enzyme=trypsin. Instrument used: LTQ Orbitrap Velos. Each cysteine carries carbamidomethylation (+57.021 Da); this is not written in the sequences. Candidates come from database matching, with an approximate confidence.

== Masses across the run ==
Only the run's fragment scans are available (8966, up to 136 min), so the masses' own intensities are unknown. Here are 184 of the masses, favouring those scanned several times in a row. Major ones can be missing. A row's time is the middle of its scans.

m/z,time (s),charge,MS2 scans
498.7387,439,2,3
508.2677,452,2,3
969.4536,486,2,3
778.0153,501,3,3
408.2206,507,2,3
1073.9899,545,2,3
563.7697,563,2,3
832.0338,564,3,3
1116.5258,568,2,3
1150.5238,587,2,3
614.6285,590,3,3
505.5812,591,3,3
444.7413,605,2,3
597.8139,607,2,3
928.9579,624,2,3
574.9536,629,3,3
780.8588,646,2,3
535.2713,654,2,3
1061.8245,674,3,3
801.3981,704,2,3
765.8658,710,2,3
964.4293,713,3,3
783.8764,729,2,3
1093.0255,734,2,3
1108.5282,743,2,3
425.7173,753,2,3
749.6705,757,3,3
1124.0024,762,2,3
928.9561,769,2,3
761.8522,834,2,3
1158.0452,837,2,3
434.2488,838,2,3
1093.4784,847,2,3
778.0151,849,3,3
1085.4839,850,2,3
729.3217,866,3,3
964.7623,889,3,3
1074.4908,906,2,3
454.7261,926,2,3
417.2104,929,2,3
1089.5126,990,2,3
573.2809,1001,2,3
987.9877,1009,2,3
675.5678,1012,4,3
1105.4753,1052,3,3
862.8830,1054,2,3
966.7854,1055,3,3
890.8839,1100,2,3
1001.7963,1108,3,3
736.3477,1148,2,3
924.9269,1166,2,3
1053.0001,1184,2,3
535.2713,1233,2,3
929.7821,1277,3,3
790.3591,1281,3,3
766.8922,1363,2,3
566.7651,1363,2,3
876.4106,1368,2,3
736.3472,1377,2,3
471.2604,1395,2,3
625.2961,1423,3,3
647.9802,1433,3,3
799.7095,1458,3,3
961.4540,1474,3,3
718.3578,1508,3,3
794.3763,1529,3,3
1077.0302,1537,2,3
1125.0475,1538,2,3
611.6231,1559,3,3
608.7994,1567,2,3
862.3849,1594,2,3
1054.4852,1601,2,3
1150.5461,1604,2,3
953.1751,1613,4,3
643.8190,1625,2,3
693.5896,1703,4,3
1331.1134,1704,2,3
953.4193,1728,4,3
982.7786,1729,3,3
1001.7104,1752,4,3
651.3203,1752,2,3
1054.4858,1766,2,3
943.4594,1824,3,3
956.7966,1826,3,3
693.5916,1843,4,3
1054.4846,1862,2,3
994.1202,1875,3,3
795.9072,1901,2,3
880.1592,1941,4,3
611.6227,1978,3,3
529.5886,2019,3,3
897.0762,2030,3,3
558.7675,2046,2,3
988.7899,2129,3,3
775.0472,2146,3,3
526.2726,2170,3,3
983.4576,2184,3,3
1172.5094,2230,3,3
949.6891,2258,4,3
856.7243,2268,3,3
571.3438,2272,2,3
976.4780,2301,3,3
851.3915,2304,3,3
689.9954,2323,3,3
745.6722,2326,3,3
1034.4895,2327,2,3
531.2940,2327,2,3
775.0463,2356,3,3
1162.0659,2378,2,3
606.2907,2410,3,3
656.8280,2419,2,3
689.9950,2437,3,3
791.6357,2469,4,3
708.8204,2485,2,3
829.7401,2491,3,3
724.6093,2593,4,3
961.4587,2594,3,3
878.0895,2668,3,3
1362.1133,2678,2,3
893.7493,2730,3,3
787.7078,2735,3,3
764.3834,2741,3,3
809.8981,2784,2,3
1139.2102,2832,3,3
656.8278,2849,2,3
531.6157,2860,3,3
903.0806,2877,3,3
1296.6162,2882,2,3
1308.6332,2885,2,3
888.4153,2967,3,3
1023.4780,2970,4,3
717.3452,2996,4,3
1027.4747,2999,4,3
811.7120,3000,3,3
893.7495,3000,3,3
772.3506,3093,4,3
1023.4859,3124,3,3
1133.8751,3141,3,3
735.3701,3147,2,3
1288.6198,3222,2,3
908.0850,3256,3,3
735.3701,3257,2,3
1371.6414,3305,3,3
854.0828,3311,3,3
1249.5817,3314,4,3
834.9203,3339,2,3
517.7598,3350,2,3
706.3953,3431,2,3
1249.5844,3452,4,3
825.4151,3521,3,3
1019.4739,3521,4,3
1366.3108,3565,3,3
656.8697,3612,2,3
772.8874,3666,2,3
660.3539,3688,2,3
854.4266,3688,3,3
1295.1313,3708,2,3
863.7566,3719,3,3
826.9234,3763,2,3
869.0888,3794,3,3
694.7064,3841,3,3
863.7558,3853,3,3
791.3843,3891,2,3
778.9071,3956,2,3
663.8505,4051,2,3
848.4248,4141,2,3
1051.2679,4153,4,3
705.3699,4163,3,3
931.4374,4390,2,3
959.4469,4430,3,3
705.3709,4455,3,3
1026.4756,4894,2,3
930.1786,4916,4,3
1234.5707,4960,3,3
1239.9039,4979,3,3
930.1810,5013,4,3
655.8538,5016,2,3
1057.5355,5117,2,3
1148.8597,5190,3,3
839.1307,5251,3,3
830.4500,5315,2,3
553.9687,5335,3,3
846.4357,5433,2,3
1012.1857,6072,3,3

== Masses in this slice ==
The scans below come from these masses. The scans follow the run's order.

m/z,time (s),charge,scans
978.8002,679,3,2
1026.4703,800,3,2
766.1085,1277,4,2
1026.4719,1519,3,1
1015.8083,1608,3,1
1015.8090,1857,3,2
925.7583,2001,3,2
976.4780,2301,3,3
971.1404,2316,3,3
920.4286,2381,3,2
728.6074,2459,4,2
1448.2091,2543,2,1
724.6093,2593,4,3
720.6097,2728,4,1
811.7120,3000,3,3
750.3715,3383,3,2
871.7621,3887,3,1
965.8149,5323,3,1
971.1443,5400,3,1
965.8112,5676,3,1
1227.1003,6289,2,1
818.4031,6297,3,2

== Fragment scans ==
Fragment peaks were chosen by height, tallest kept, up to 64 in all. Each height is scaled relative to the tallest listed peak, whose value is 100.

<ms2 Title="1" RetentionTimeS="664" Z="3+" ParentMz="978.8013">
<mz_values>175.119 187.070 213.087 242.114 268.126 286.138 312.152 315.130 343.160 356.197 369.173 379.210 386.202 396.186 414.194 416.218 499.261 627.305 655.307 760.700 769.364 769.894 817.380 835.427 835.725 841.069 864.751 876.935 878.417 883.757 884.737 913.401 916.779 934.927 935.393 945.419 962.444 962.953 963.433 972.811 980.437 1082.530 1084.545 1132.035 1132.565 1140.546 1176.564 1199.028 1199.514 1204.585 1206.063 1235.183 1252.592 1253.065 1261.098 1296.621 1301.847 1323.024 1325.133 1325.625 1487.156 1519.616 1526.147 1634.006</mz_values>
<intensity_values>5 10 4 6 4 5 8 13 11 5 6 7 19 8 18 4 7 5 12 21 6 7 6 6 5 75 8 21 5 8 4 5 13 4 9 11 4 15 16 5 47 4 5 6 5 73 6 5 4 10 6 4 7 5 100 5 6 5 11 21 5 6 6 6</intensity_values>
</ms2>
Peak annotations: {"y1": 175.119, "b2": 187.070, "internal-GAP(ox)": 242.114, "b3-H2O": 268.126, "b3": 286.138, "b4": 343.160, "internal-PP(ox)GT": 369.173, "a5": 386.202, "b5-H2O": 396.186, "b5": 414.194, "y4": 416.218, "a8": 627.305, "b8": 655.307, "y19²⁺": 876.935, "y30³⁺": 883.757, "y31³⁺": 916.779, "y21²⁺": 962.953, "prec-H2O³⁺": 972.811, "y25-NH3²⁺": 1132.035, "y25²⁺": 1140.546, "y27²⁺": 1204.585, "y28-NH3²⁺": 1252.592, "y28²⁺": 1261.098, "y29²⁺": 1296.621, "y30²⁺": 1325.133, "y30²⁺ M+1": 1325.625}
Best candidate: GEVGAP(ox)GAP(ox)GGKGDSGAP(ox)GERGPP(ox)GTAGIP(ox)GAR - doubtful

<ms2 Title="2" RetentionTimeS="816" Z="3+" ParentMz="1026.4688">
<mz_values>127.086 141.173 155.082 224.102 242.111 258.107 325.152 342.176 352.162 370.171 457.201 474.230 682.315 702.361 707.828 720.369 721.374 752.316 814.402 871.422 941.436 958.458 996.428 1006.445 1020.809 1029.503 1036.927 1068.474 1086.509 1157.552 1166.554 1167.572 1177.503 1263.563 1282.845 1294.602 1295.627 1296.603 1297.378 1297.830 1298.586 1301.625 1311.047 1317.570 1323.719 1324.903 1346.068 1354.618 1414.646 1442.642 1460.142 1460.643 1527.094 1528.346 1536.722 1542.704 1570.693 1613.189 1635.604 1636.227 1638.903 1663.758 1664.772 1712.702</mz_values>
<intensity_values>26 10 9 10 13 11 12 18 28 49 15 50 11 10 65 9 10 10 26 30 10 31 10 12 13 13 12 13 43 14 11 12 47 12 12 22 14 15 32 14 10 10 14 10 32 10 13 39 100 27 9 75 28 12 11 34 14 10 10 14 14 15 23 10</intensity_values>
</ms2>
Peak annotations: {"a2": 127.086, "b2": 155.082, "b3-H2O": 224.102, "b3": 242.111, "internal-GEA": 258.107, "y7-H2O²⁺": 342.176, "b5-H2O": 352.162, "b5": 370.171, "y4-NH3": 457.201, "y4": 474.230, "y16²⁺": 707.828, "b9": 752.316, "y8": 814.402, "y9": 871.422, "y10-NH3": 941.436, "y10": 958.458, "prec-NH3³⁺": 1020.809, "y11": 1029.503, "y12": 1086.509, "y13": 1157.552, "y31²⁺": 1354.618, "y16": 1414.646, "y18": 1542.704, "b20": 1663.758, "b20 M+1": 1664.772}
Best candidate: GPSGAP(ox)GPDGNKGEAGAVGAP(ox)GSAGASGP(ox)GGLP(ox)GER - doubtful

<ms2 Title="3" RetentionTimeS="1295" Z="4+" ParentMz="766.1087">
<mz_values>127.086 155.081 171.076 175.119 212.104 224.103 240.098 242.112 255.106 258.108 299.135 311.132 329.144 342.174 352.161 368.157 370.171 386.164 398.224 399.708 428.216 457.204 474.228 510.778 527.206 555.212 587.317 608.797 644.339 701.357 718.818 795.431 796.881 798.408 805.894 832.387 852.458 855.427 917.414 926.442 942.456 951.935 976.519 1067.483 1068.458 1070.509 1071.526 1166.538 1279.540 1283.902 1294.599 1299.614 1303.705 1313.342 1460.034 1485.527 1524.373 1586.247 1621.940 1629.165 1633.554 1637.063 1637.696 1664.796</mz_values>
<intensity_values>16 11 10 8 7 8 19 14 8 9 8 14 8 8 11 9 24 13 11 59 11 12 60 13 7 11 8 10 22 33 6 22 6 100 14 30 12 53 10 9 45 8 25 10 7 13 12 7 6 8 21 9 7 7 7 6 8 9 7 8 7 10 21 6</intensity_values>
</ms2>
Peak annotations: {"a2": 127.086, "b2": 155.081, "internal-P(ox)G": 171.076, "y1": 175.119, "internal-GPG": 212.104, "b3-H2O": 224.103, "internal-GEA-H2O": 240.098, "b3": 242.112, "internal-GEA": 258.108, "b4": 299.135, "internal-SGAP(ox)": 329.144, "y7-H2O²⁺": 342.174, "b5-H2O": 352.161, "b5": 370.171, "internal-P(ox)GSAG": 386.164, "y8²⁺": 399.708, "y9²⁺": 428.216, "y4-NH3": 457.204, "y4": 474.228, "y5": 587.317, "y6": 644.339, "y7": 701.357, "b17²⁺": 718.818, "y8": 798.408, "b20²⁺": 832.387, "y9": 855.427, "b22²⁺": 917.414, "y10": 942.456, "b23-H2O²⁺": 951.935, "y12": 1070.509, "b32²⁺": 1294.599}
Best candidate: GPSGAP(ox)GPDGNKGEAGAVGAP(ox)GSAGASGPGGLP(ox)GER - doubtful

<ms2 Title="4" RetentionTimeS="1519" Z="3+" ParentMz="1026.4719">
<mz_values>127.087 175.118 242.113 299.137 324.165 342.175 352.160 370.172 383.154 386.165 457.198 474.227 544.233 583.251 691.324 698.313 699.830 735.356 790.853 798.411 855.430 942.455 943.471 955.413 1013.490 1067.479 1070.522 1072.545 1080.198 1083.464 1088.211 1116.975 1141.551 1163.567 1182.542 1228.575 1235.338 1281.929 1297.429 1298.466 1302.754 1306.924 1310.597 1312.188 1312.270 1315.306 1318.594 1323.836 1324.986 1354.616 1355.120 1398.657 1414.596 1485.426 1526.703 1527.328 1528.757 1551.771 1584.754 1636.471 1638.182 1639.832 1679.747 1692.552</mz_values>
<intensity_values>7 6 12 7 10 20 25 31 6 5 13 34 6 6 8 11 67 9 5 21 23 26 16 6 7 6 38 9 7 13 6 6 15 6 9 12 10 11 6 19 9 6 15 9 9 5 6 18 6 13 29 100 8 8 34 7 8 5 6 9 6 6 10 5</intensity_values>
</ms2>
Peak annotations: {"a2": 127.087, "y1": 175.118, "b3": 242.113, "b4": 299.137, "y7-H2O²⁺": 342.175, "b5-H2O": 352.160, "b5": 370.172, "internal-P(ox)GSAG": 386.165, "y4-NH3": 457.198, "y4": 474.227, "y16-NH3²⁺": 691.324, "y16²⁺": 699.830, "y17²⁺": 735.356, "y8": 798.411, "y9": 855.430, "y10": 942.455, "y11": 1013.490, "b12": 1067.479, "y12": 1070.522, "y13": 1141.551, "y14": 1228.575, "y31²⁺": 1354.616, "y31²⁺ M+1": 1355.120, "y16": 1398.657, "y18": 1526.703, "b20": 1679.747}
Best candidate: GPSGAP(ox)GP(ox)DGNKGEAGAVGAP(ox)GSAGASGPGGLP(ox)GER - doubtful

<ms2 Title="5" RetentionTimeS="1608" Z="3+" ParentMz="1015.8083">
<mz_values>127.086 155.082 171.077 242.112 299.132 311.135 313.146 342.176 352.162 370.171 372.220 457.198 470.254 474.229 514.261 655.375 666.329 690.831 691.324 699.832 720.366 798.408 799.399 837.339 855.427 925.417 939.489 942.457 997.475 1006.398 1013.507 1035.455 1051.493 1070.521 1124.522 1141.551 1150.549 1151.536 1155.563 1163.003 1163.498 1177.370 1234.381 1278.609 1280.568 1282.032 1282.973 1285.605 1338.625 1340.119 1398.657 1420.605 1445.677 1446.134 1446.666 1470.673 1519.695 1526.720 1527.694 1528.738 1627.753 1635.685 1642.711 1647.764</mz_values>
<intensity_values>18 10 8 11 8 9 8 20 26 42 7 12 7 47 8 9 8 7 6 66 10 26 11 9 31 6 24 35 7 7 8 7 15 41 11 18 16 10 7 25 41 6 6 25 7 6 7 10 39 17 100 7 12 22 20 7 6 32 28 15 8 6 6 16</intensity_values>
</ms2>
Peak annotations: {"a2": 127.086, "b2": 155.082, "internal-P(ox)G": 171.077, "b3": 242.112, "b4": 299.132, "y7-H2O²⁺": 342.176, "b5-H2O": 352.162, "b5": 370.171, "y4-NH3": 457.198, "y4": 474.229, "y16-H2O²⁺": 690.831, "y16-NH3²⁺": 691.324, "y16²⁺": 699.832, "y8": 798.408, "y9": 855.427, "y10": 942.457, "y24-NH3²⁺": 997.475, "y11": 1013.507, "y12": 1070.521, "b28²⁺": 1124.522, "y13": 1141.551, "y27²⁺": 1155.563, "y15": 1285.605, "y31²⁺": 1338.625, "y16": 1398.657, "b18": 1519.695, "y18": 1526.720, "b20": 1647.764}
Best candidate: GPSGAPGPDGNKGEAGAVGAP(ox)GSAGASGPGGLP(ox)GER - tentative

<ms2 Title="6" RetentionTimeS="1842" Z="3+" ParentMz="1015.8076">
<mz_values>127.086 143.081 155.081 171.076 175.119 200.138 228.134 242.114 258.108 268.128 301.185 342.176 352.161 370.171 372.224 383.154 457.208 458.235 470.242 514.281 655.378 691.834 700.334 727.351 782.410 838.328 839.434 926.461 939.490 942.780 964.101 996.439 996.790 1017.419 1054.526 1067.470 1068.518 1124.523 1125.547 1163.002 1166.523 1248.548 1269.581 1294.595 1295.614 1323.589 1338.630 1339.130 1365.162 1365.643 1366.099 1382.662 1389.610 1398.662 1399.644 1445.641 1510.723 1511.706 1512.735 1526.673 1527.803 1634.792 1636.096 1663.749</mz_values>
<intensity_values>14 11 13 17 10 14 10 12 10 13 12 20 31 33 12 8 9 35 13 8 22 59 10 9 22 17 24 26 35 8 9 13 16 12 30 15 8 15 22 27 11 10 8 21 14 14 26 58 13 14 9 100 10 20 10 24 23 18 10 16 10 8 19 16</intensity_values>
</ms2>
Peak annotations: {"a2": 127.086, "internal-P(ox)G-CO": 143.081, "b2": 155.081, "internal-P(ox)G": 171.076, "y1": 175.119, "internal-GAV": 228.134, "b3": 242.114, "internal-GEA": 258.108, "internal-P(ox)GP": 268.128, "a5": 342.176, "b5-H2O": 352.161, "b5": 370.171, "internal-P(ox)GPD": 383.154, "y4": 458.235, "y16²⁺": 691.834, "y17²⁺": 727.351, "y8": 782.410, "y9": 839.434, "y10": 926.461, "b24²⁺": 996.439, "y12": 1054.526, "y13": 1125.547, "b32²⁺": 1294.595, "y31²⁺": 1338.630, "y31²⁺ M+1": 1339.130, "y32-H2O²⁺": 1365.162, "y16-NH3": 1365.643, "y16": 1382.662, "y18": 1510.723, "b20": 1663.749}
Best candidate: GPSGAP(ox)GPDGNKGEAGAVGAP(ox)GSAGASGPGGLPGER - doubtful

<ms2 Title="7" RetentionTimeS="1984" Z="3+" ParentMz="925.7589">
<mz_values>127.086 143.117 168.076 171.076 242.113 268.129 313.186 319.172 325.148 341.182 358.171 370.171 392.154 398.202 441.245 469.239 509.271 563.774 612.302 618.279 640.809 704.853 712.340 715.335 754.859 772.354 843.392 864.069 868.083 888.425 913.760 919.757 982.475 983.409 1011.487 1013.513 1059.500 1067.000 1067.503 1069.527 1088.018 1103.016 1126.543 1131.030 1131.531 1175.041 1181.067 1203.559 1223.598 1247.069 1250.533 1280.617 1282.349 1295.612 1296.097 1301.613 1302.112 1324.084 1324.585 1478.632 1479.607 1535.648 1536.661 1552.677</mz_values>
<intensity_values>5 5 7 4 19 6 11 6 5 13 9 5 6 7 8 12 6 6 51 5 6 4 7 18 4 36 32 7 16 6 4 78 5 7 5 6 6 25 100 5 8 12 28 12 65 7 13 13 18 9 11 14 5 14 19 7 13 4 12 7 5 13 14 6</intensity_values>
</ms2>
Peak annotations: {"b2-H2O": 168.076, "internal-P(ox)G": 171.076, "internal-GPS": 242.113, "internal-GPP(ox)": 268.129, "y3": 319.172, "internal-GPP(ox)G": 325.148, "y7²⁺": 358.171, "b4": 370.171, "internal-PP(ox)GLAG": 509.271, "y12²⁺": 563.774, "y13²⁺": 612.302, "y6": 618.279, "y14²⁺": 640.809, "y7": 715.335, "y16²⁺": 754.859, "y8": 772.354, "y9": 843.392, "y28³⁺": 864.069, "y19²⁺": 888.425, "prec-H2O³⁺": 919.757, "b11-NH3": 983.409, "y22²⁺": 1059.500, "y23²⁺": 1088.018, "y12": 1126.543, "y24²⁺": 1131.531, "y25²⁺": 1175.041, "y26²⁺": 1203.559, "y13": 1223.598, "y27²⁺": 1247.069, "b14-NH3": 1250.533, "y14": 1280.617, "y28²⁺": 1295.612, "b16-NH3": 1478.632, "b17-NH3": 1535.648, "b17-NH3 M+1": 1536.661, "b17": 1552.677}
Best candidate: QGPSGSSGERGPP(ox)GPMGPP(ox)GLAGPP(ox)GESGR - leaning

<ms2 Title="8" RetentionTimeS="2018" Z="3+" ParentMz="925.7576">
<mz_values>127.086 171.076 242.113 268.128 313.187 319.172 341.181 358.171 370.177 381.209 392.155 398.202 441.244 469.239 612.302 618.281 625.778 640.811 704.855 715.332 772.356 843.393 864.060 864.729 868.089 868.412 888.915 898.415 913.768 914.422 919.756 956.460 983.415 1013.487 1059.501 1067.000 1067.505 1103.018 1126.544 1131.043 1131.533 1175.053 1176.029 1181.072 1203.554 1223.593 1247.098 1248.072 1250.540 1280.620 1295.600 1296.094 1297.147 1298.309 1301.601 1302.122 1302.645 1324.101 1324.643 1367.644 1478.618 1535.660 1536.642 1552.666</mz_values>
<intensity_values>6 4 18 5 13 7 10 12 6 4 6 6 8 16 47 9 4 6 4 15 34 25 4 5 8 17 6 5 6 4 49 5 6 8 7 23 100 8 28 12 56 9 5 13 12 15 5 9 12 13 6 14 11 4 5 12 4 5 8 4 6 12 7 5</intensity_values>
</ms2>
Peak annotations: {"internal-P(ox)G": 171.076, "internal-GPS": 242.113, "internal-GPP(ox)": 268.128, "y3": 319.172, "y7²⁺": 358.171, "b4": 370.177, "internal-PP(ox)GL": 381.209, "y13²⁺": 612.302, "y6": 618.281, "b14-NH3²⁺": 625.778, "y14²⁺": 640.811, "y7": 715.332, "y8": 772.356, "y9": 843.393, "prec-H2O³⁺": 919.756, "b11-NH3": 983.415, "y11": 1013.487, "y22²⁺": 1059.501, "y12": 1126.544, "y24²⁺": 1131.533, "y25²⁺": 1175.053, "y26²⁺": 1203.554, "y13": 1223.593, "b14-NH3": 1250.540, "y14": 1280.620, "y28²⁺": 1295.600, "y28²⁺ M+1": 1296.094, "y29²⁺": 1324.101, "b16-NH3": 1478.618, "b17-NH3": 1535.660, "b17": 1552.666}
Best candidate: QGPSGSSGERGPP(ox)GPMGPP(ox)GLAGPP(ox)GESGR - leaning

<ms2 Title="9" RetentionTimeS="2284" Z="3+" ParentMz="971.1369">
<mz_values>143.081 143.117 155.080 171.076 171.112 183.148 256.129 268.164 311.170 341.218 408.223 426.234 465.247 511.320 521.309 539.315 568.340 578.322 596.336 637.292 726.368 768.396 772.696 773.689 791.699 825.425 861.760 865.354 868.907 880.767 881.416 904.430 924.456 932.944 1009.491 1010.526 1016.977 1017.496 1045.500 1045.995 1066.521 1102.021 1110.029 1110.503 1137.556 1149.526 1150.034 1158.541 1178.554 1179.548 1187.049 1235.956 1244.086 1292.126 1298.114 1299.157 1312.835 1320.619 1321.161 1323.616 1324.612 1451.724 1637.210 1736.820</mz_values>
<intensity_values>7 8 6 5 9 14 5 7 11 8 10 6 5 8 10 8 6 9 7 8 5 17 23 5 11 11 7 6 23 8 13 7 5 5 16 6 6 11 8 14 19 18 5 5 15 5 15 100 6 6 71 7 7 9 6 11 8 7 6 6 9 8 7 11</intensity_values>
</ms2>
Peak annotations: {"internal-GP(ox)-CO": 143.081, "a2": 143.117, "internal-GP": 155.080, "internal-GP(ox)": 171.076, "b2": 171.112, "internal-TGP": 256.129, "internal-GPI": 268.164, "b4-H2O": 311.170, "b5-H2O": 408.223, "b5": 426.234, "a6": 511.320, "b6-H2O": 521.309, "b6": 539.315, "a7": 568.340, "b7-H2O": 578.322, "b7": 596.336, "y16²⁺": 726.368, "y8": 768.396, "y9": 825.425, "y19²⁺": 868.907, "y20²⁺": 904.430, "y21²⁺": 932.944, "y11": 1009.491, "y23²⁺": 1016.977, "y24²⁺": 1045.500, "y24²⁺ M+1": 1045.995, "y12": 1066.521, "y25²⁺": 1102.021, "y13": 1137.556, "y26-H2O²⁺": 1149.526, "y26-NH3²⁺": 1150.034, "y26²⁺": 1158.541, "y27-NH3²⁺": 1178.554, "y27²⁺": 1187.049, "y29²⁺": 1292.126, "y30²⁺": 1320.619, "y15": 1323.616, "b31-H2O²⁺": 1324.612, "y16": 1451.724, "y19": 1736.820}
Best candidate: GLTGPIGP(ox)P(ox)GPAGAP(ox)GDKGEAGPSGPP(ox)GPTGAR - leaning

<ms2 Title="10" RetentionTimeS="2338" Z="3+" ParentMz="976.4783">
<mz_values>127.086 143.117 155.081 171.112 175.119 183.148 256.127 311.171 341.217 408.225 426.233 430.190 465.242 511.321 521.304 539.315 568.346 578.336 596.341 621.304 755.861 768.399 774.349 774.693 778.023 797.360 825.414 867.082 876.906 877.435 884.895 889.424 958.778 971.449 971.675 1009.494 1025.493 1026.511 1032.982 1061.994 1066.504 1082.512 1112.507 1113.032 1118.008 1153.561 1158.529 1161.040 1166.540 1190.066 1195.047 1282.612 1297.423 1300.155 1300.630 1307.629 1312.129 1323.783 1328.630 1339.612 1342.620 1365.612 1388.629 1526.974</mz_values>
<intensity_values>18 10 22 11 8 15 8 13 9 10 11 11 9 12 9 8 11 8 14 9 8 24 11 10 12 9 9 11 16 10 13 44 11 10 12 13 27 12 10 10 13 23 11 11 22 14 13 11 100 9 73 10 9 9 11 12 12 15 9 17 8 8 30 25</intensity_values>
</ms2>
Peak annotations: {"internal-GP-CO": 127.086, "a2": 143.117, "internal-GP": 155.081, "b2": 171.112, "y1": 175.119, "internal-TGP": 256.127, "b4-H2O": 311.171, "b5-H2O": 408.225, "b5": 426.233, "internal-DKGE": 430.190, "a6": 511.321, "b6-H2O": 521.304, "b6": 539.315, "a7": 568.346, "b7-H2O": 578.336, "b7": 596.341, "y8": 768.399, "y9": 825.414, "y19²⁺": 876.906, "y11": 1025.493, "y23²⁺": 1032.982, "y12": 1082.512, "y25²⁺": 1118.008, "y13": 1153.561, "y26²⁺": 1166.540, "y27²⁺": 1195.047, "y14": 1282.612, "y30²⁺": 1328.630, "y15": 1339.612}
Best candidate: GLTGPIGPP(ox)GP(ox)AGAP(ox)GDKGEAGP(ox)SGPP(ox)GPTGAR - leaning

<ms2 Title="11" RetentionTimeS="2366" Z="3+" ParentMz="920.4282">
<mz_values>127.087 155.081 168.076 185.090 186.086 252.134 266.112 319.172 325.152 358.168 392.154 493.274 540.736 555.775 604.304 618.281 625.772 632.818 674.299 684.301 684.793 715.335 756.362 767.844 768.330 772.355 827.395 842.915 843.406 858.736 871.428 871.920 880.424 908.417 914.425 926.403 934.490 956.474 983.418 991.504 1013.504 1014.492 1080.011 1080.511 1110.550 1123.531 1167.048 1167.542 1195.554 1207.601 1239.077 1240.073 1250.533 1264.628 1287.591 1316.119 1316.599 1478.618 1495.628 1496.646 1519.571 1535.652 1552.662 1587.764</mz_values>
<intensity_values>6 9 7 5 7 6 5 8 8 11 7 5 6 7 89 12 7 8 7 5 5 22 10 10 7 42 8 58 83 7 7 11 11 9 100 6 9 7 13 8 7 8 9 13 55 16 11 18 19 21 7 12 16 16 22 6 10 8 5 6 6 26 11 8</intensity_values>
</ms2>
Peak annotations: {"internal-GP-CO": 127.087, "internal-GP": 155.081, "b2-H2O": 168.076, "internal-PS": 185.090, "b2": 186.086, "internal-GPP": 252.134, "b3-NH3": 266.112, "y3": 319.172, "internal-GPP(ox)G": 325.152, "y7²⁺": 358.168, "internal-PPGLAG": 493.274, "b12-NH3²⁺": 540.736, "y12²⁺": 555.775, "y13²⁺": 604.304, "y6": 618.281, "b14-NH3²⁺": 625.772, "y14²⁺": 632.818, "b15-NH3²⁺": 674.299, "y7": 715.335, "b17-H2O²⁺": 767.844, "b17-NH3²⁺": 768.330, "y8": 772.355, "y9": 843.406, "y28³⁺": 858.736, "y19-H2O²⁺": 871.428, "y19-NH3²⁺": 871.920, "y19²⁺": 880.424, "prec-H2O³⁺": 914.425, "b10-NH3": 926.403, "y10": 956.474, "b11-NH3": 983.418, "y11": 1013.504, "y23²⁺": 1080.011, "y23²⁺ M+1": 1080.511, "y12": 1110.550, "y24²⁺": 1123.531, "y25²⁺": 1167.048, "y25²⁺ M+1": 1167.542, "y26²⁺": 1195.554, "y13": 1207.601, "y27²⁺": 1239.077, "b14-NH3": 1250.533, "y14": 1264.628, "y28²⁺": 1287.591, "y29²⁺": 1316.119, "b16-NH3": 1478.618, "b17-NH3": 1535.652, "b17": 1552.662}
Best candidate: QGPSGSSGERGPP(ox)GPMGPPGLAGPP(ox)GESGR - leaning

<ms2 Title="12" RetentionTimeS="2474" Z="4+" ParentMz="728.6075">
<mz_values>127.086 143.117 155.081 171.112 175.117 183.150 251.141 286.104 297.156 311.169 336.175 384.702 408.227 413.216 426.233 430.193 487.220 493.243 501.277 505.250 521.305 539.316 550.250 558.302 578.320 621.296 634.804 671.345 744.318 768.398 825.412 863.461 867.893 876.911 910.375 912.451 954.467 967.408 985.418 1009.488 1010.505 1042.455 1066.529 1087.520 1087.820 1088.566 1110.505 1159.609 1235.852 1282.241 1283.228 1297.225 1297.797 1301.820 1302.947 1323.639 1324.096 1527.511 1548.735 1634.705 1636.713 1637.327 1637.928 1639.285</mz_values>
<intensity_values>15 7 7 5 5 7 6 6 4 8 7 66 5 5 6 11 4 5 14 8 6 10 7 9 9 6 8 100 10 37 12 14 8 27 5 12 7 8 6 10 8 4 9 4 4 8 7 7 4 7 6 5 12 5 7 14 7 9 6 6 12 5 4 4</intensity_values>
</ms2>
Peak annotations: {"internal-GP-CO": 127.086, "a2": 143.117, "internal-GP": 155.081, "b2": 171.112, "y1": 175.117, "y5²⁺": 251.141, "internal-P(ox)GD": 286.104, "internal-PAGA": 297.156, "b4-H2O": 311.169, "y7²⁺": 336.175, "y8²⁺": 384.702, "b5-H2O": 408.227, "y9²⁺": 413.216, "b5": 426.233, "internal-DKGE": 430.193, "internal-PP(ox)GPAG": 493.243, "y5": 501.277, "b6-H2O": 521.305, "b6": 539.316, "y6": 558.302, "b7-H2O": 578.320, "y7": 671.345, "y8": 768.398, "y9": 825.412, "b10": 863.461, "y19-H2O²⁺": 867.893, "y19²⁺": 876.911, "y10": 912.451, "b13": 1088.566, "b14": 1159.609}
Best candidate: GLTGPIGPP(ox)GPAGAP(ox)GDKGEAGP(ox)SGPP(ox)GPTGAR - doubtful or GLTGPIGPP(ox)GP(ox)AGAP(ox)GDKGEAGPSGPP(ox)GPTGAR - doubtful

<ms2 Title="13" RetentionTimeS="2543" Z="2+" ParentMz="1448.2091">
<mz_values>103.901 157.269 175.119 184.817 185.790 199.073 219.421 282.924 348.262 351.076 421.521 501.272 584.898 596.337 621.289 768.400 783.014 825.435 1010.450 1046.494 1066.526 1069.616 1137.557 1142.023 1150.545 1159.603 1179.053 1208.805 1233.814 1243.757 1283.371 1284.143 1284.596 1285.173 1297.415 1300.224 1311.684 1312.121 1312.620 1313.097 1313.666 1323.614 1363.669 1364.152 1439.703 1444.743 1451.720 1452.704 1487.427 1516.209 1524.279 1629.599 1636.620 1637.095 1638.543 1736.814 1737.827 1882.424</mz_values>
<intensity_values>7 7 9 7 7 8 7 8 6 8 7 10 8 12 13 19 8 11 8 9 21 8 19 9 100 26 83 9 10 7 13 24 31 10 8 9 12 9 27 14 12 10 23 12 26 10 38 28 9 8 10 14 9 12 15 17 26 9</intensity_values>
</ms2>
Peak annotations: {"y1": 175.119, "y5": 501.272, "b7": 596.337, "y8": 768.400, "y9": 825.435, "y12": 1066.526, "y13": 1137.557, "y26-NH3²⁺": 1142.023, "y26²⁺": 1150.545, "b14": 1159.603, "y27²⁺": 1179.053, "y29²⁺": 1284.143, "b16-H2O": 1311.684, "y30²⁺": 1312.620, "y15": 1323.614, "prec-NH3²⁺": 1439.703, "y16": 1451.720, "y19": 1736.814, "y19 M+1": 1737.827}
Best candidate: GLTGPIGPP(ox)GPAGAP(ox)GDKGEAGPSGPP(ox)GPTGAR - doubtful

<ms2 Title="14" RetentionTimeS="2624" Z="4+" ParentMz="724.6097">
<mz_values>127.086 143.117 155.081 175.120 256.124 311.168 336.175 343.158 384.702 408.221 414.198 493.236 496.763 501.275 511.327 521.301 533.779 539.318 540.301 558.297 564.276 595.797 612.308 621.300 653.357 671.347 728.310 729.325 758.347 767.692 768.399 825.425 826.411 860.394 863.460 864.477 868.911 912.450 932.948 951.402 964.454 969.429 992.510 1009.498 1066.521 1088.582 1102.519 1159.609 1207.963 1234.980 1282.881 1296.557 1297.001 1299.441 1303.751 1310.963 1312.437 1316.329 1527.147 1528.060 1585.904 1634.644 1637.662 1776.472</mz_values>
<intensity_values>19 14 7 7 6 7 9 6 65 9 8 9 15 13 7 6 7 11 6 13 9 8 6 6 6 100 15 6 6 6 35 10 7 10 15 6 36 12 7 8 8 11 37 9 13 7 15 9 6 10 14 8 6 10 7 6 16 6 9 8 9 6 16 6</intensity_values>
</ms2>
Peak annotations: {"internal-GP-CO": 127.086, "a2": 143.117, "internal-GP": 155.081, "y1": 175.120, "b4-H2O": 311.168, "y7²⁺": 336.175, "y8²⁺": 384.702, "b5-H2O": 408.221, "internal-P(ox)GDK": 414.198, "internal-PP(ox)GPAG": 493.236, "y5": 501.275, "b6-H2O": 521.301, "b6": 539.318, "y6": 558.297, "y7": 671.347, "y8": 768.399, "y9": 825.425, "y19-NH3²⁺": 860.394, "b10": 863.460, "y19²⁺": 868.911, "y10": 912.450, "y21²⁺": 932.948, "b23²⁺": 992.510, "y11": 1009.498, "y12": 1066.521, "b13": 1088.582, "b14": 1159.609}
Best candidate: GLTGPIGPP(ox)GPAGAP(ox)GDKGEAGPSGPP(ox)GPTGAR - doubtful

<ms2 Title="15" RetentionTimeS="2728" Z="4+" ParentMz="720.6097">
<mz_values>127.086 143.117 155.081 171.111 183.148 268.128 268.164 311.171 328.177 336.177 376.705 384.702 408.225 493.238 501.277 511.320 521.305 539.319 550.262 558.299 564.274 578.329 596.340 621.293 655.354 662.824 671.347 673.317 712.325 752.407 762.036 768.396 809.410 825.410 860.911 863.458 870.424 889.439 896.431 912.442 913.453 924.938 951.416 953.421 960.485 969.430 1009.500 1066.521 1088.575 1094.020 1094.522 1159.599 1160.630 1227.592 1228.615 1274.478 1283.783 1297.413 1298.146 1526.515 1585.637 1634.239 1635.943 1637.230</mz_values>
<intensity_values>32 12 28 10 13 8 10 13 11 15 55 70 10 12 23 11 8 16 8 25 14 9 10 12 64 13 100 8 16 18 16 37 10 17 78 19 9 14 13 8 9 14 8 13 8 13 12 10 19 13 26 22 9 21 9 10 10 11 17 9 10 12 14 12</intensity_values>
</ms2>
Peak annotations: {"internal-GP-CO": 127.086, "a2": 143.117, "internal-GP": 155.081, "b2": 171.111, "internal-GPP(ox)": 268.128, "internal-GPI": 268.164, "b4-H2O": 311.171, "y7²⁺": 336.177, "y8²⁺": 384.702, "b5-H2O": 408.225, "internal-PP(ox)GPAG": 493.238, "y5": 501.277, "a6": 511.320, "b6-H2O": 521.305, "b6": 539.319, "y6": 558.299, "b7-H2O": 578.329, "b7": 596.340, "y7": 671.347, "y26³⁺": 762.036, "y8": 768.396, "y9": 825.410, "y19²⁺": 860.911, "b10": 863.458, "y20²⁺": 896.431, "y10": 912.442, "y10 M+1": 913.453, "y21²⁺": 924.938, "y11": 1009.500, "y12": 1066.521, "b13": 1088.575, "y25²⁺": 1094.020, "y25²⁺ M+1": 1094.522, "b14": 1159.599, "y28²⁺": 1227.592}
Best candidate: GLTGPIGPP(ox)GPAGAPGDKGEAGPSGPP(ox)GPTGAR - leaning or GLTGPIGPP(ox)GPAGAPGDKGEAGPSGP(ox)PGPTGAR - doubtful

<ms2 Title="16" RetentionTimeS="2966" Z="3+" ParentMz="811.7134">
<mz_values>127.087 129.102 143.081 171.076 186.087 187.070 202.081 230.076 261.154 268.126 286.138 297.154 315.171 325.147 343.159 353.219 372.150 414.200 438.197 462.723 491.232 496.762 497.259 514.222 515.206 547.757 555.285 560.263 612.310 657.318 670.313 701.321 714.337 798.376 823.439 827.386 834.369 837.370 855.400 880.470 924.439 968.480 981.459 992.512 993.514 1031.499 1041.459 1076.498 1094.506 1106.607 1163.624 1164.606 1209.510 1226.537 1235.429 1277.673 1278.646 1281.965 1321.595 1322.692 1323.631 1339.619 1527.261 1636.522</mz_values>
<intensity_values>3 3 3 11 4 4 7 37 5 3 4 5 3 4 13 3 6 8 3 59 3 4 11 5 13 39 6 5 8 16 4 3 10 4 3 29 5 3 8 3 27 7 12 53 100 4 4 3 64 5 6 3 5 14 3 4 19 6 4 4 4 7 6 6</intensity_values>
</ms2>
Peak annotations: {"y1-H2O": 129.102, "internal-P(ox)G-CO": 143.081, "internal-P(ox)G": 171.076, "internal-QG": 186.087, "b2": 187.070, "y3": 261.154, "internal-GPP(ox)": 268.126, "internal-GPP(ox)G": 325.147, "b4": 372.150, "y9²⁺": 414.200, "internal-P(ox)GPP(ox)G": 438.197, "y10²⁺": 462.723, "y11²⁺": 491.232, "y12²⁺": 547.757, "y6": 560.263, "y7": 657.318, "y8": 714.337, "y9": 827.386, "b9": 837.370, "y10": 924.439, "y11": 981.459, "y22²⁺": 1031.499, "b11": 1041.459, "y12-H2O": 1076.498, "y12": 1094.506, "b13-NH3": 1209.510, "b13": 1226.537, "b14": 1339.619}
Best candidate: GEQGPP(ox)GPTGFQGLP(ox)GPP(ox)GPP(ox)GEGGK - leaning

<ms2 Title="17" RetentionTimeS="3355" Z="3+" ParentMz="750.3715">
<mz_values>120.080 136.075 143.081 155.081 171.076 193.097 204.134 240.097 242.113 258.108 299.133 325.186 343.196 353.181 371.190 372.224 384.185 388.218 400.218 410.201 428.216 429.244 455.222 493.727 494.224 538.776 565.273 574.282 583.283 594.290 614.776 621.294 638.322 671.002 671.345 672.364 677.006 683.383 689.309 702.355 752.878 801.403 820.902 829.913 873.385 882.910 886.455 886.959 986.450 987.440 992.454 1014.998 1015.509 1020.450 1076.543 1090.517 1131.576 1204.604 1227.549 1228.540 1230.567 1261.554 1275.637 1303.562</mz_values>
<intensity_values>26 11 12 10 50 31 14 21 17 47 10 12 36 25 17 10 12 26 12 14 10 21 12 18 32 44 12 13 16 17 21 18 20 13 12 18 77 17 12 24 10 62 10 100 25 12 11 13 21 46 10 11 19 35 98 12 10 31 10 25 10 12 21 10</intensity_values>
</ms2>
Peak annotations: {"imm. Y": 136.075, "a2": 193.097, "y2": 204.134, "internal-P(ox)GS-H2O": 240.097, "internal-GAP(ox)": 242.113, "internal-P(ox)GS": 258.108, "internal-GAP(ox)G": 299.133, "internal-VGPA": 325.186, "internal-P(ox)GSI": 371.190, "y4": 372.224, "internal-P(ox)GSIG": 428.216, "y5": 429.244, "internal-PTGAAG": 455.222, "y12²⁺": 538.776, "y14-NH3²⁺": 594.290, "y15²⁺": 638.322, "y8": 672.364, "y24³⁺": 677.006, "y17²⁺": 702.355, "y18²⁺": 752.878, "y19²⁺": 801.403, "y20-H2O²⁺": 820.902, "y20²⁺": 829.913, "y21²⁺": 886.455, "y21²⁺ M+1": 886.959, "y24²⁺": 1014.998, "y24²⁺ M+1": 1015.509, "y12": 1076.543, "y14": 1204.604, "y15": 1275.637}
Best candidate: GYP(ox)GSIGPTGAAGAP(ox)GPHGSVGPAGK - leaning

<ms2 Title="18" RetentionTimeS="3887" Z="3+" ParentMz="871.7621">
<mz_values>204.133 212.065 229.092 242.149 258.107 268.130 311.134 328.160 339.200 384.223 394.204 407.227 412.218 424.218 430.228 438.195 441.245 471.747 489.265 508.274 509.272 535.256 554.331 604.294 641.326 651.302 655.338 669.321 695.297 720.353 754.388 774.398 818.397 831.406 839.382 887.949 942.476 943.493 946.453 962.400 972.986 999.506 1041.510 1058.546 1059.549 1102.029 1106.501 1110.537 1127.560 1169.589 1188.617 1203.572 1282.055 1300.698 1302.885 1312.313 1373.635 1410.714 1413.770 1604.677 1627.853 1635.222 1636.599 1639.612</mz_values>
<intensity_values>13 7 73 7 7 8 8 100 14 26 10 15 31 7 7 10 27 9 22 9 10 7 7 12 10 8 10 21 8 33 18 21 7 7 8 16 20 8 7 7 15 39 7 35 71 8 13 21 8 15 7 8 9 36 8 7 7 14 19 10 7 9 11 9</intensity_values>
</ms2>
Peak annotations: {"y2": 204.133, "internal-AGL": 242.149, "internal-P(ox)GS": 258.107, "internal-P(ox)GP": 268.130, "internal-PAGL": 339.200, "a5": 384.223, "b5-H2O": 394.204, "b5": 412.218, "internal-P(ox)GPP(ox)G": 438.195, "y10²⁺": 471.747, "y5": 489.265, "internal-PP(ox)GIQ": 509.272, "y6": 604.294, "a8": 641.326, "b8-H2O": 651.302, "b8": 669.321, "y16²⁺": 754.388, "y8": 774.398, "b10": 839.382, "y19²⁺": 887.949, "y10": 942.476, "y21²⁺": 972.986, "y11": 999.506, "b13": 1106.501, "y12-NH3": 1110.537, "y12": 1127.560, "b14": 1203.572, "b16": 1373.635, "y15": 1410.714}
Best candidate: GPSGLP(ox)GSP(ox)GPP(ox)GPP(ox)GIQGPAGLDGLDGK - doubtful

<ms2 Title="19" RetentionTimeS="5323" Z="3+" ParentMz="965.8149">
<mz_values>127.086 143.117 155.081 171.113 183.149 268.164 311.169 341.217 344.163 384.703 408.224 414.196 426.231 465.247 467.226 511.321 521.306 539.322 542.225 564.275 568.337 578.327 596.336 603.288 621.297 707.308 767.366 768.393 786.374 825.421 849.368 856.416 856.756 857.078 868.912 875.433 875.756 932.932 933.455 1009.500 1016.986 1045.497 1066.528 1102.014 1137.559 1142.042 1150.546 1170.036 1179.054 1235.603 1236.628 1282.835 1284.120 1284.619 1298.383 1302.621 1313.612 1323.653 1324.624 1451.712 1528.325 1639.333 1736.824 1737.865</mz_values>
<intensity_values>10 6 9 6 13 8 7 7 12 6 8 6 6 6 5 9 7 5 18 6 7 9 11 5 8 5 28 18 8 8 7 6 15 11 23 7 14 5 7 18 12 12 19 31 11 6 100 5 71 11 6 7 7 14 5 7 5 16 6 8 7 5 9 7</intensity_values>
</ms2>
Peak annotations: {"internal-GP-CO": 127.086, "a2": 143.117, "internal-GP": 155.081, "b2": 171.113, "internal-GPI": 268.164, "b4-H2O": 311.169, "y8²⁺": 384.703, "b5-H2O": 408.224, "internal-P(ox)GDK": 414.196, "b5": 426.231, "internal-P(ox)GPAGA": 467.226, "a6": 511.321, "b6-H2O": 521.306, "b6": 539.322, "b7-H2O": 578.327, "b7": 596.336, "y8": 768.393, "y9": 825.421, "y19²⁺": 868.912, "y21²⁺": 932.932, "y11": 1009.500, "y23²⁺": 1016.986, "y24²⁺": 1045.497, "y12": 1066.528, "y25²⁺": 1102.014, "y13": 1137.559, "y26-NH3²⁺": 1142.042, "y26²⁺": 1150.546, "y27-H2O²⁺": 1170.036, "y27²⁺": 1179.054, "y28²⁺": 1235.603, "y29²⁺": 1284.120, "y29²⁺ M+1": 1284.619, "y15": 1323.653, "y16": 1451.712, "y19": 1736.824}
Best candidate: GLTGPIGPP(ox)GPAGAP(ox)GDKGEAGPSGPP(ox)GPTGAR - leaning

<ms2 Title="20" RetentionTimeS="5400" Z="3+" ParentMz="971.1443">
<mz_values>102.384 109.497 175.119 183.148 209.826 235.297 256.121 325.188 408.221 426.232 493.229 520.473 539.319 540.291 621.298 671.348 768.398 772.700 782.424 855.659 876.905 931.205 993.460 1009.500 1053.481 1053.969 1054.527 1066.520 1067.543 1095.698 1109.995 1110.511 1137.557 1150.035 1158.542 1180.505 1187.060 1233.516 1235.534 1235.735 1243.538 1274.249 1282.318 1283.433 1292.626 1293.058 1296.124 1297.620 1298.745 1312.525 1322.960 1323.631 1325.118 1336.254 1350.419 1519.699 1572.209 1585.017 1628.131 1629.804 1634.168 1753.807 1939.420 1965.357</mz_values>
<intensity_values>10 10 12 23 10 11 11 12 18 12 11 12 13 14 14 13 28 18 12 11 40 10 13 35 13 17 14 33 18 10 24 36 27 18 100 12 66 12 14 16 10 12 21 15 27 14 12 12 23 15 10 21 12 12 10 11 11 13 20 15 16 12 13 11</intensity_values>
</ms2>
Peak annotations: {"y1": 175.119, "internal-GPIG": 325.188, "b5-H2O": 408.221, "b5": 426.232, "b6": 539.319, "y6-H2O": 540.291, "y7": 671.348, "y8": 768.398, "y11": 1009.500, "y24²⁺": 1053.481, "y12": 1066.520, "y13": 1137.557, "y26-NH3²⁺": 1150.035, "y26²⁺": 1158.542, "y27²⁺": 1187.060, "b30-H2O²⁺": 1296.124, "y15": 1323.631, "b31-NH3²⁺": 1325.118}
Best candidate: GLTGPIGPP(ox)GP(ox)AGAP(ox)GDKGEAGPSGPP(ox)GPTGAR - doubtful or GLTGPIGP(ox)P(ox)GPAGAP(ox)GDKGEAGPSGPP(ox)GPTGAR - doubtful

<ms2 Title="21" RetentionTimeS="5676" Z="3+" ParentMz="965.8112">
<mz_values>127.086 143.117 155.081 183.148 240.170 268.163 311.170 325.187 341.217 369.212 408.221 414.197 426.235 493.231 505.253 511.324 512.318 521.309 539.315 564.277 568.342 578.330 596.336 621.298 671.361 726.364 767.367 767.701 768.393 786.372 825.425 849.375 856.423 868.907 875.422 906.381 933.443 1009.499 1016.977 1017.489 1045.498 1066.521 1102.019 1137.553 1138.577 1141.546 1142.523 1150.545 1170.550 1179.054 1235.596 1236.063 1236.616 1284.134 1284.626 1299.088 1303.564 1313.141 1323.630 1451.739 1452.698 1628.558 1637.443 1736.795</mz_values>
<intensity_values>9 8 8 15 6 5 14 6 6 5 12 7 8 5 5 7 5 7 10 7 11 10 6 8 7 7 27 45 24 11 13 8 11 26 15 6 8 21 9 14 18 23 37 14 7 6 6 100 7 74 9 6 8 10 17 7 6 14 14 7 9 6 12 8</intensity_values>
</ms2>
Peak annotations: {"internal-GP-CO": 127.086, "a2": 143.117, "internal-GP": 155.081, "internal-GPI": 268.163, "b4-H2O": 311.170, "internal-GPIG": 325.187, "internal-LTGP": 369.212, "b5-H2O": 408.221, "internal-P(ox)GDK": 414.197, "b5": 426.235, "y11²⁺": 505.253, "a6": 511.324, "b6-H2O": 521.309, "b6": 539.315, "a7": 568.342, "b7-H2O": 578.330, "b7": 596.336, "y16²⁺": 726.364, "y8": 768.393, "y9": 825.425, "y19²⁺": 868.907, "y30³⁺": 875.422, "y11": 1009.499, "y23²⁺": 1016.977, "y24²⁺": 1045.498, "y12": 1066.521, "y25²⁺": 1102.019, "y13": 1137.553, "y26-H2O²⁺": 1141.546, "y26²⁺": 1150.545, "y27-NH3²⁺": 1170.550, "y27²⁺": 1179.054, "y28²⁺": 1235.596, "y29²⁺": 1284.134, "y29²⁺ M+1": 1284.626, "y15": 1323.630, "y16": 1451.739, "y19": 1736.795}
Best candidate: GLTGPIGPP(ox)GPAGAP(ox)GDKGEAGPSGPP(ox)GPTGAR - doubtful

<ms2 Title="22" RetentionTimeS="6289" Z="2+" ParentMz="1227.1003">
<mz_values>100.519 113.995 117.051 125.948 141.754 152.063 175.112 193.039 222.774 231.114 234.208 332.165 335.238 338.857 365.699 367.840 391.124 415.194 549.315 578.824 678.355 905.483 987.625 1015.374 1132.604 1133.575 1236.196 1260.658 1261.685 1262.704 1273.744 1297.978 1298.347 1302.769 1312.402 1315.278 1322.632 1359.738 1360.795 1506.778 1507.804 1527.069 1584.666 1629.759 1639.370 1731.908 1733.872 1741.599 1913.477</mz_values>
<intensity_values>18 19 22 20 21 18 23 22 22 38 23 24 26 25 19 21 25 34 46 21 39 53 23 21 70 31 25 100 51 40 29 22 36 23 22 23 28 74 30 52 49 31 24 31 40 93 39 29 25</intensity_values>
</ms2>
Peak annotations: {"b2": 231.114, "b3": 332.165, "internal-TEC": 391.124, "b4-H2O": 415.194, "y4": 549.315, "y5": 678.355, "y7": 905.483, "y9": 1132.604, "y10": 1260.658, "y11": 1359.738, "y12": 1506.778, "y14": 1731.908}
Best candidate: MVTTECPQFVQNINIENLFR - confident

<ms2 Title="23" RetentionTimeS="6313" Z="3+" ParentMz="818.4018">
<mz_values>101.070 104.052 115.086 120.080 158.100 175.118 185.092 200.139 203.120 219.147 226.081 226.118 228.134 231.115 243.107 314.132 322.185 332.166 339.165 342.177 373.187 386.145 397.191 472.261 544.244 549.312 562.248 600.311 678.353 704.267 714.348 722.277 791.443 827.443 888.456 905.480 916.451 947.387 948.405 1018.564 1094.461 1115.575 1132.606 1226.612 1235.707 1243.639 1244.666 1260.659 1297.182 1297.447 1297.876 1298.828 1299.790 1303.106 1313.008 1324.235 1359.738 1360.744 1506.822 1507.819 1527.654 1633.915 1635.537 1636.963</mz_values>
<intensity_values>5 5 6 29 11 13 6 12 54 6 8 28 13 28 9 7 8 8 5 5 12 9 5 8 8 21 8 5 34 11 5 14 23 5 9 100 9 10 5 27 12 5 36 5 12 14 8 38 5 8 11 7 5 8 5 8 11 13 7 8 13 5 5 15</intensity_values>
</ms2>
Same neutral mass as scan 22, in a different charge state and at about the same time. The peaks in common include that scan's b2, b3, y4, y5, y7, y9, y10 and y11.
Peak annotations: {"imm. Q": 101.070, "imm. M": 104.052, "imm. F": 120.080, "y1": 175.118, "internal-VQ-CO": 200.139, "a2": 203.120, "internal-PQ": 226.118, "internal-VQ": 228.134, "b2": 231.115, "internal-QN": 243.107, "y2": 322.185, "b3": 332.166, "internal-VQN": 342.177, "internal-PQF": 373.187, "internal-CPQ": 386.145, "b5-H2O": 544.244, "y4": 549.312, "b5": 562.248, "internal-PQFVQ": 600.311, "y5": 678.353, "b6-H2O": 704.267, "b6": 722.277, "y6": 791.443, "y7-NH3": 888.456, "y7": 905.480, "b8": 947.387, "y8": 1018.564, "b9": 1094.461, "y9-NH3": 1115.575, "y9": 1132.606, "y10-NH3": 1243.639, "y10": 1260.659, "y11": 1359.738, "y11 M+1": 1360.744}
Best candidate: MVTTECPQFVQNINIENLFR - confident

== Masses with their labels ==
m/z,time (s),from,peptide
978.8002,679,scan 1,GEVGAP(ox)GAP(ox)GGKGDSGAP(ox)GERGPP(ox)GTAGIP(ox)GAR (only a guess)
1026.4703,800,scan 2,GPSGAP(ox)GPDGNKGEAGAVGAP(ox)GSAGASGP(ox)GGLP(ox)GER (only a guess)
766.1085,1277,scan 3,GPSGAP(ox)GPDGNKGEAGAVGAP(ox)GSAGASGPGGLP(ox)GER (only a guess)
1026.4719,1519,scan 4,GPSGAP(ox)GP(ox)DGNKGEAGAVGAP(ox)GSAGASGPGGLP(ox)GER (only a guess)
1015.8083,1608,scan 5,GPSGAPGPDGNKGEAGAVGAP(ox)GSAGASGPGGLP(ox)GER (only a guess)
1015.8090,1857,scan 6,GPSGAP(ox)GPDGNKGEAGAVGAP(ox)GSAGASGPGGLPGER (only a guess)
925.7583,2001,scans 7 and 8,QGPSGSSGERGPP(ox)GPMGPP(ox)GLAGPP(ox)GESGR (uncertain)
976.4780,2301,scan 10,GLTGPIGPP(ox)GP(ox)AGAP(ox)GDKGEAGP(ox)SGPP(ox)GPTGAR (uncertain)
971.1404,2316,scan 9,GLTGPIGP(ox)P(ox)GPAGAP(ox)GDKGEAGPSGPP(ox)GPTGAR (uncertain)
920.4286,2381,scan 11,QGPSGSSGERGPP(ox)GPMGPPGLAGPP(ox)GESGR (uncertain)
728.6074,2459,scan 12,GLTGPIGPP(ox)GPAGAP(ox)GDKGEAGP(ox)SGPP(ox)GPTGAR (only a guess)
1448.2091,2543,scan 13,GLTGPIGPP(ox)GPAGAP(ox)GDKGEAGPSGPP(ox)GPTGAR (only a guess)
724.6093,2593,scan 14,GLTGPIGPP(ox)GPAGAP(ox)GDKGEAGPSGPP(ox)GPTGAR (only a guess)
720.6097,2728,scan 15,GLTGPIGPP(ox)GPAGAPGDKGEAGPSGPP(ox)GPTGAR (uncertain)
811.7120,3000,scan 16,GEQGPP(ox)GPTGFQGLP(ox)GPP(ox)GPP(ox)GEGGK (uncertain)
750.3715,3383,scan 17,GYP(ox)GSIGPTGAAGAP(ox)GPHGSVGPAGK (uncertain)
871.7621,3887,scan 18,GPSGLP(ox)GSP(ox)GPP(ox)GPP(ox)GIQGPAGLDGLDGK (only a guess)
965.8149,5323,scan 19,GLTGPIGPP(ox)GPAGAP(ox)GDKGEAGPSGPP(ox)GPTGAR (uncertain)
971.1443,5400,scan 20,GLTGPIGPP(ox)GP(ox)AGAP(ox)GDKGEAGPSGPP(ox)GPTGAR (only a guess)
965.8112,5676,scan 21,GLTGPIGPP(ox)GPAGAP(ox)GDKGEAGPSGPP(ox)GPTGAR (only a guess)
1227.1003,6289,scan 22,MVTTECPQFVQNINIENLFR
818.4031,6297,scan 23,MVTTECPQFVQNINIENLFR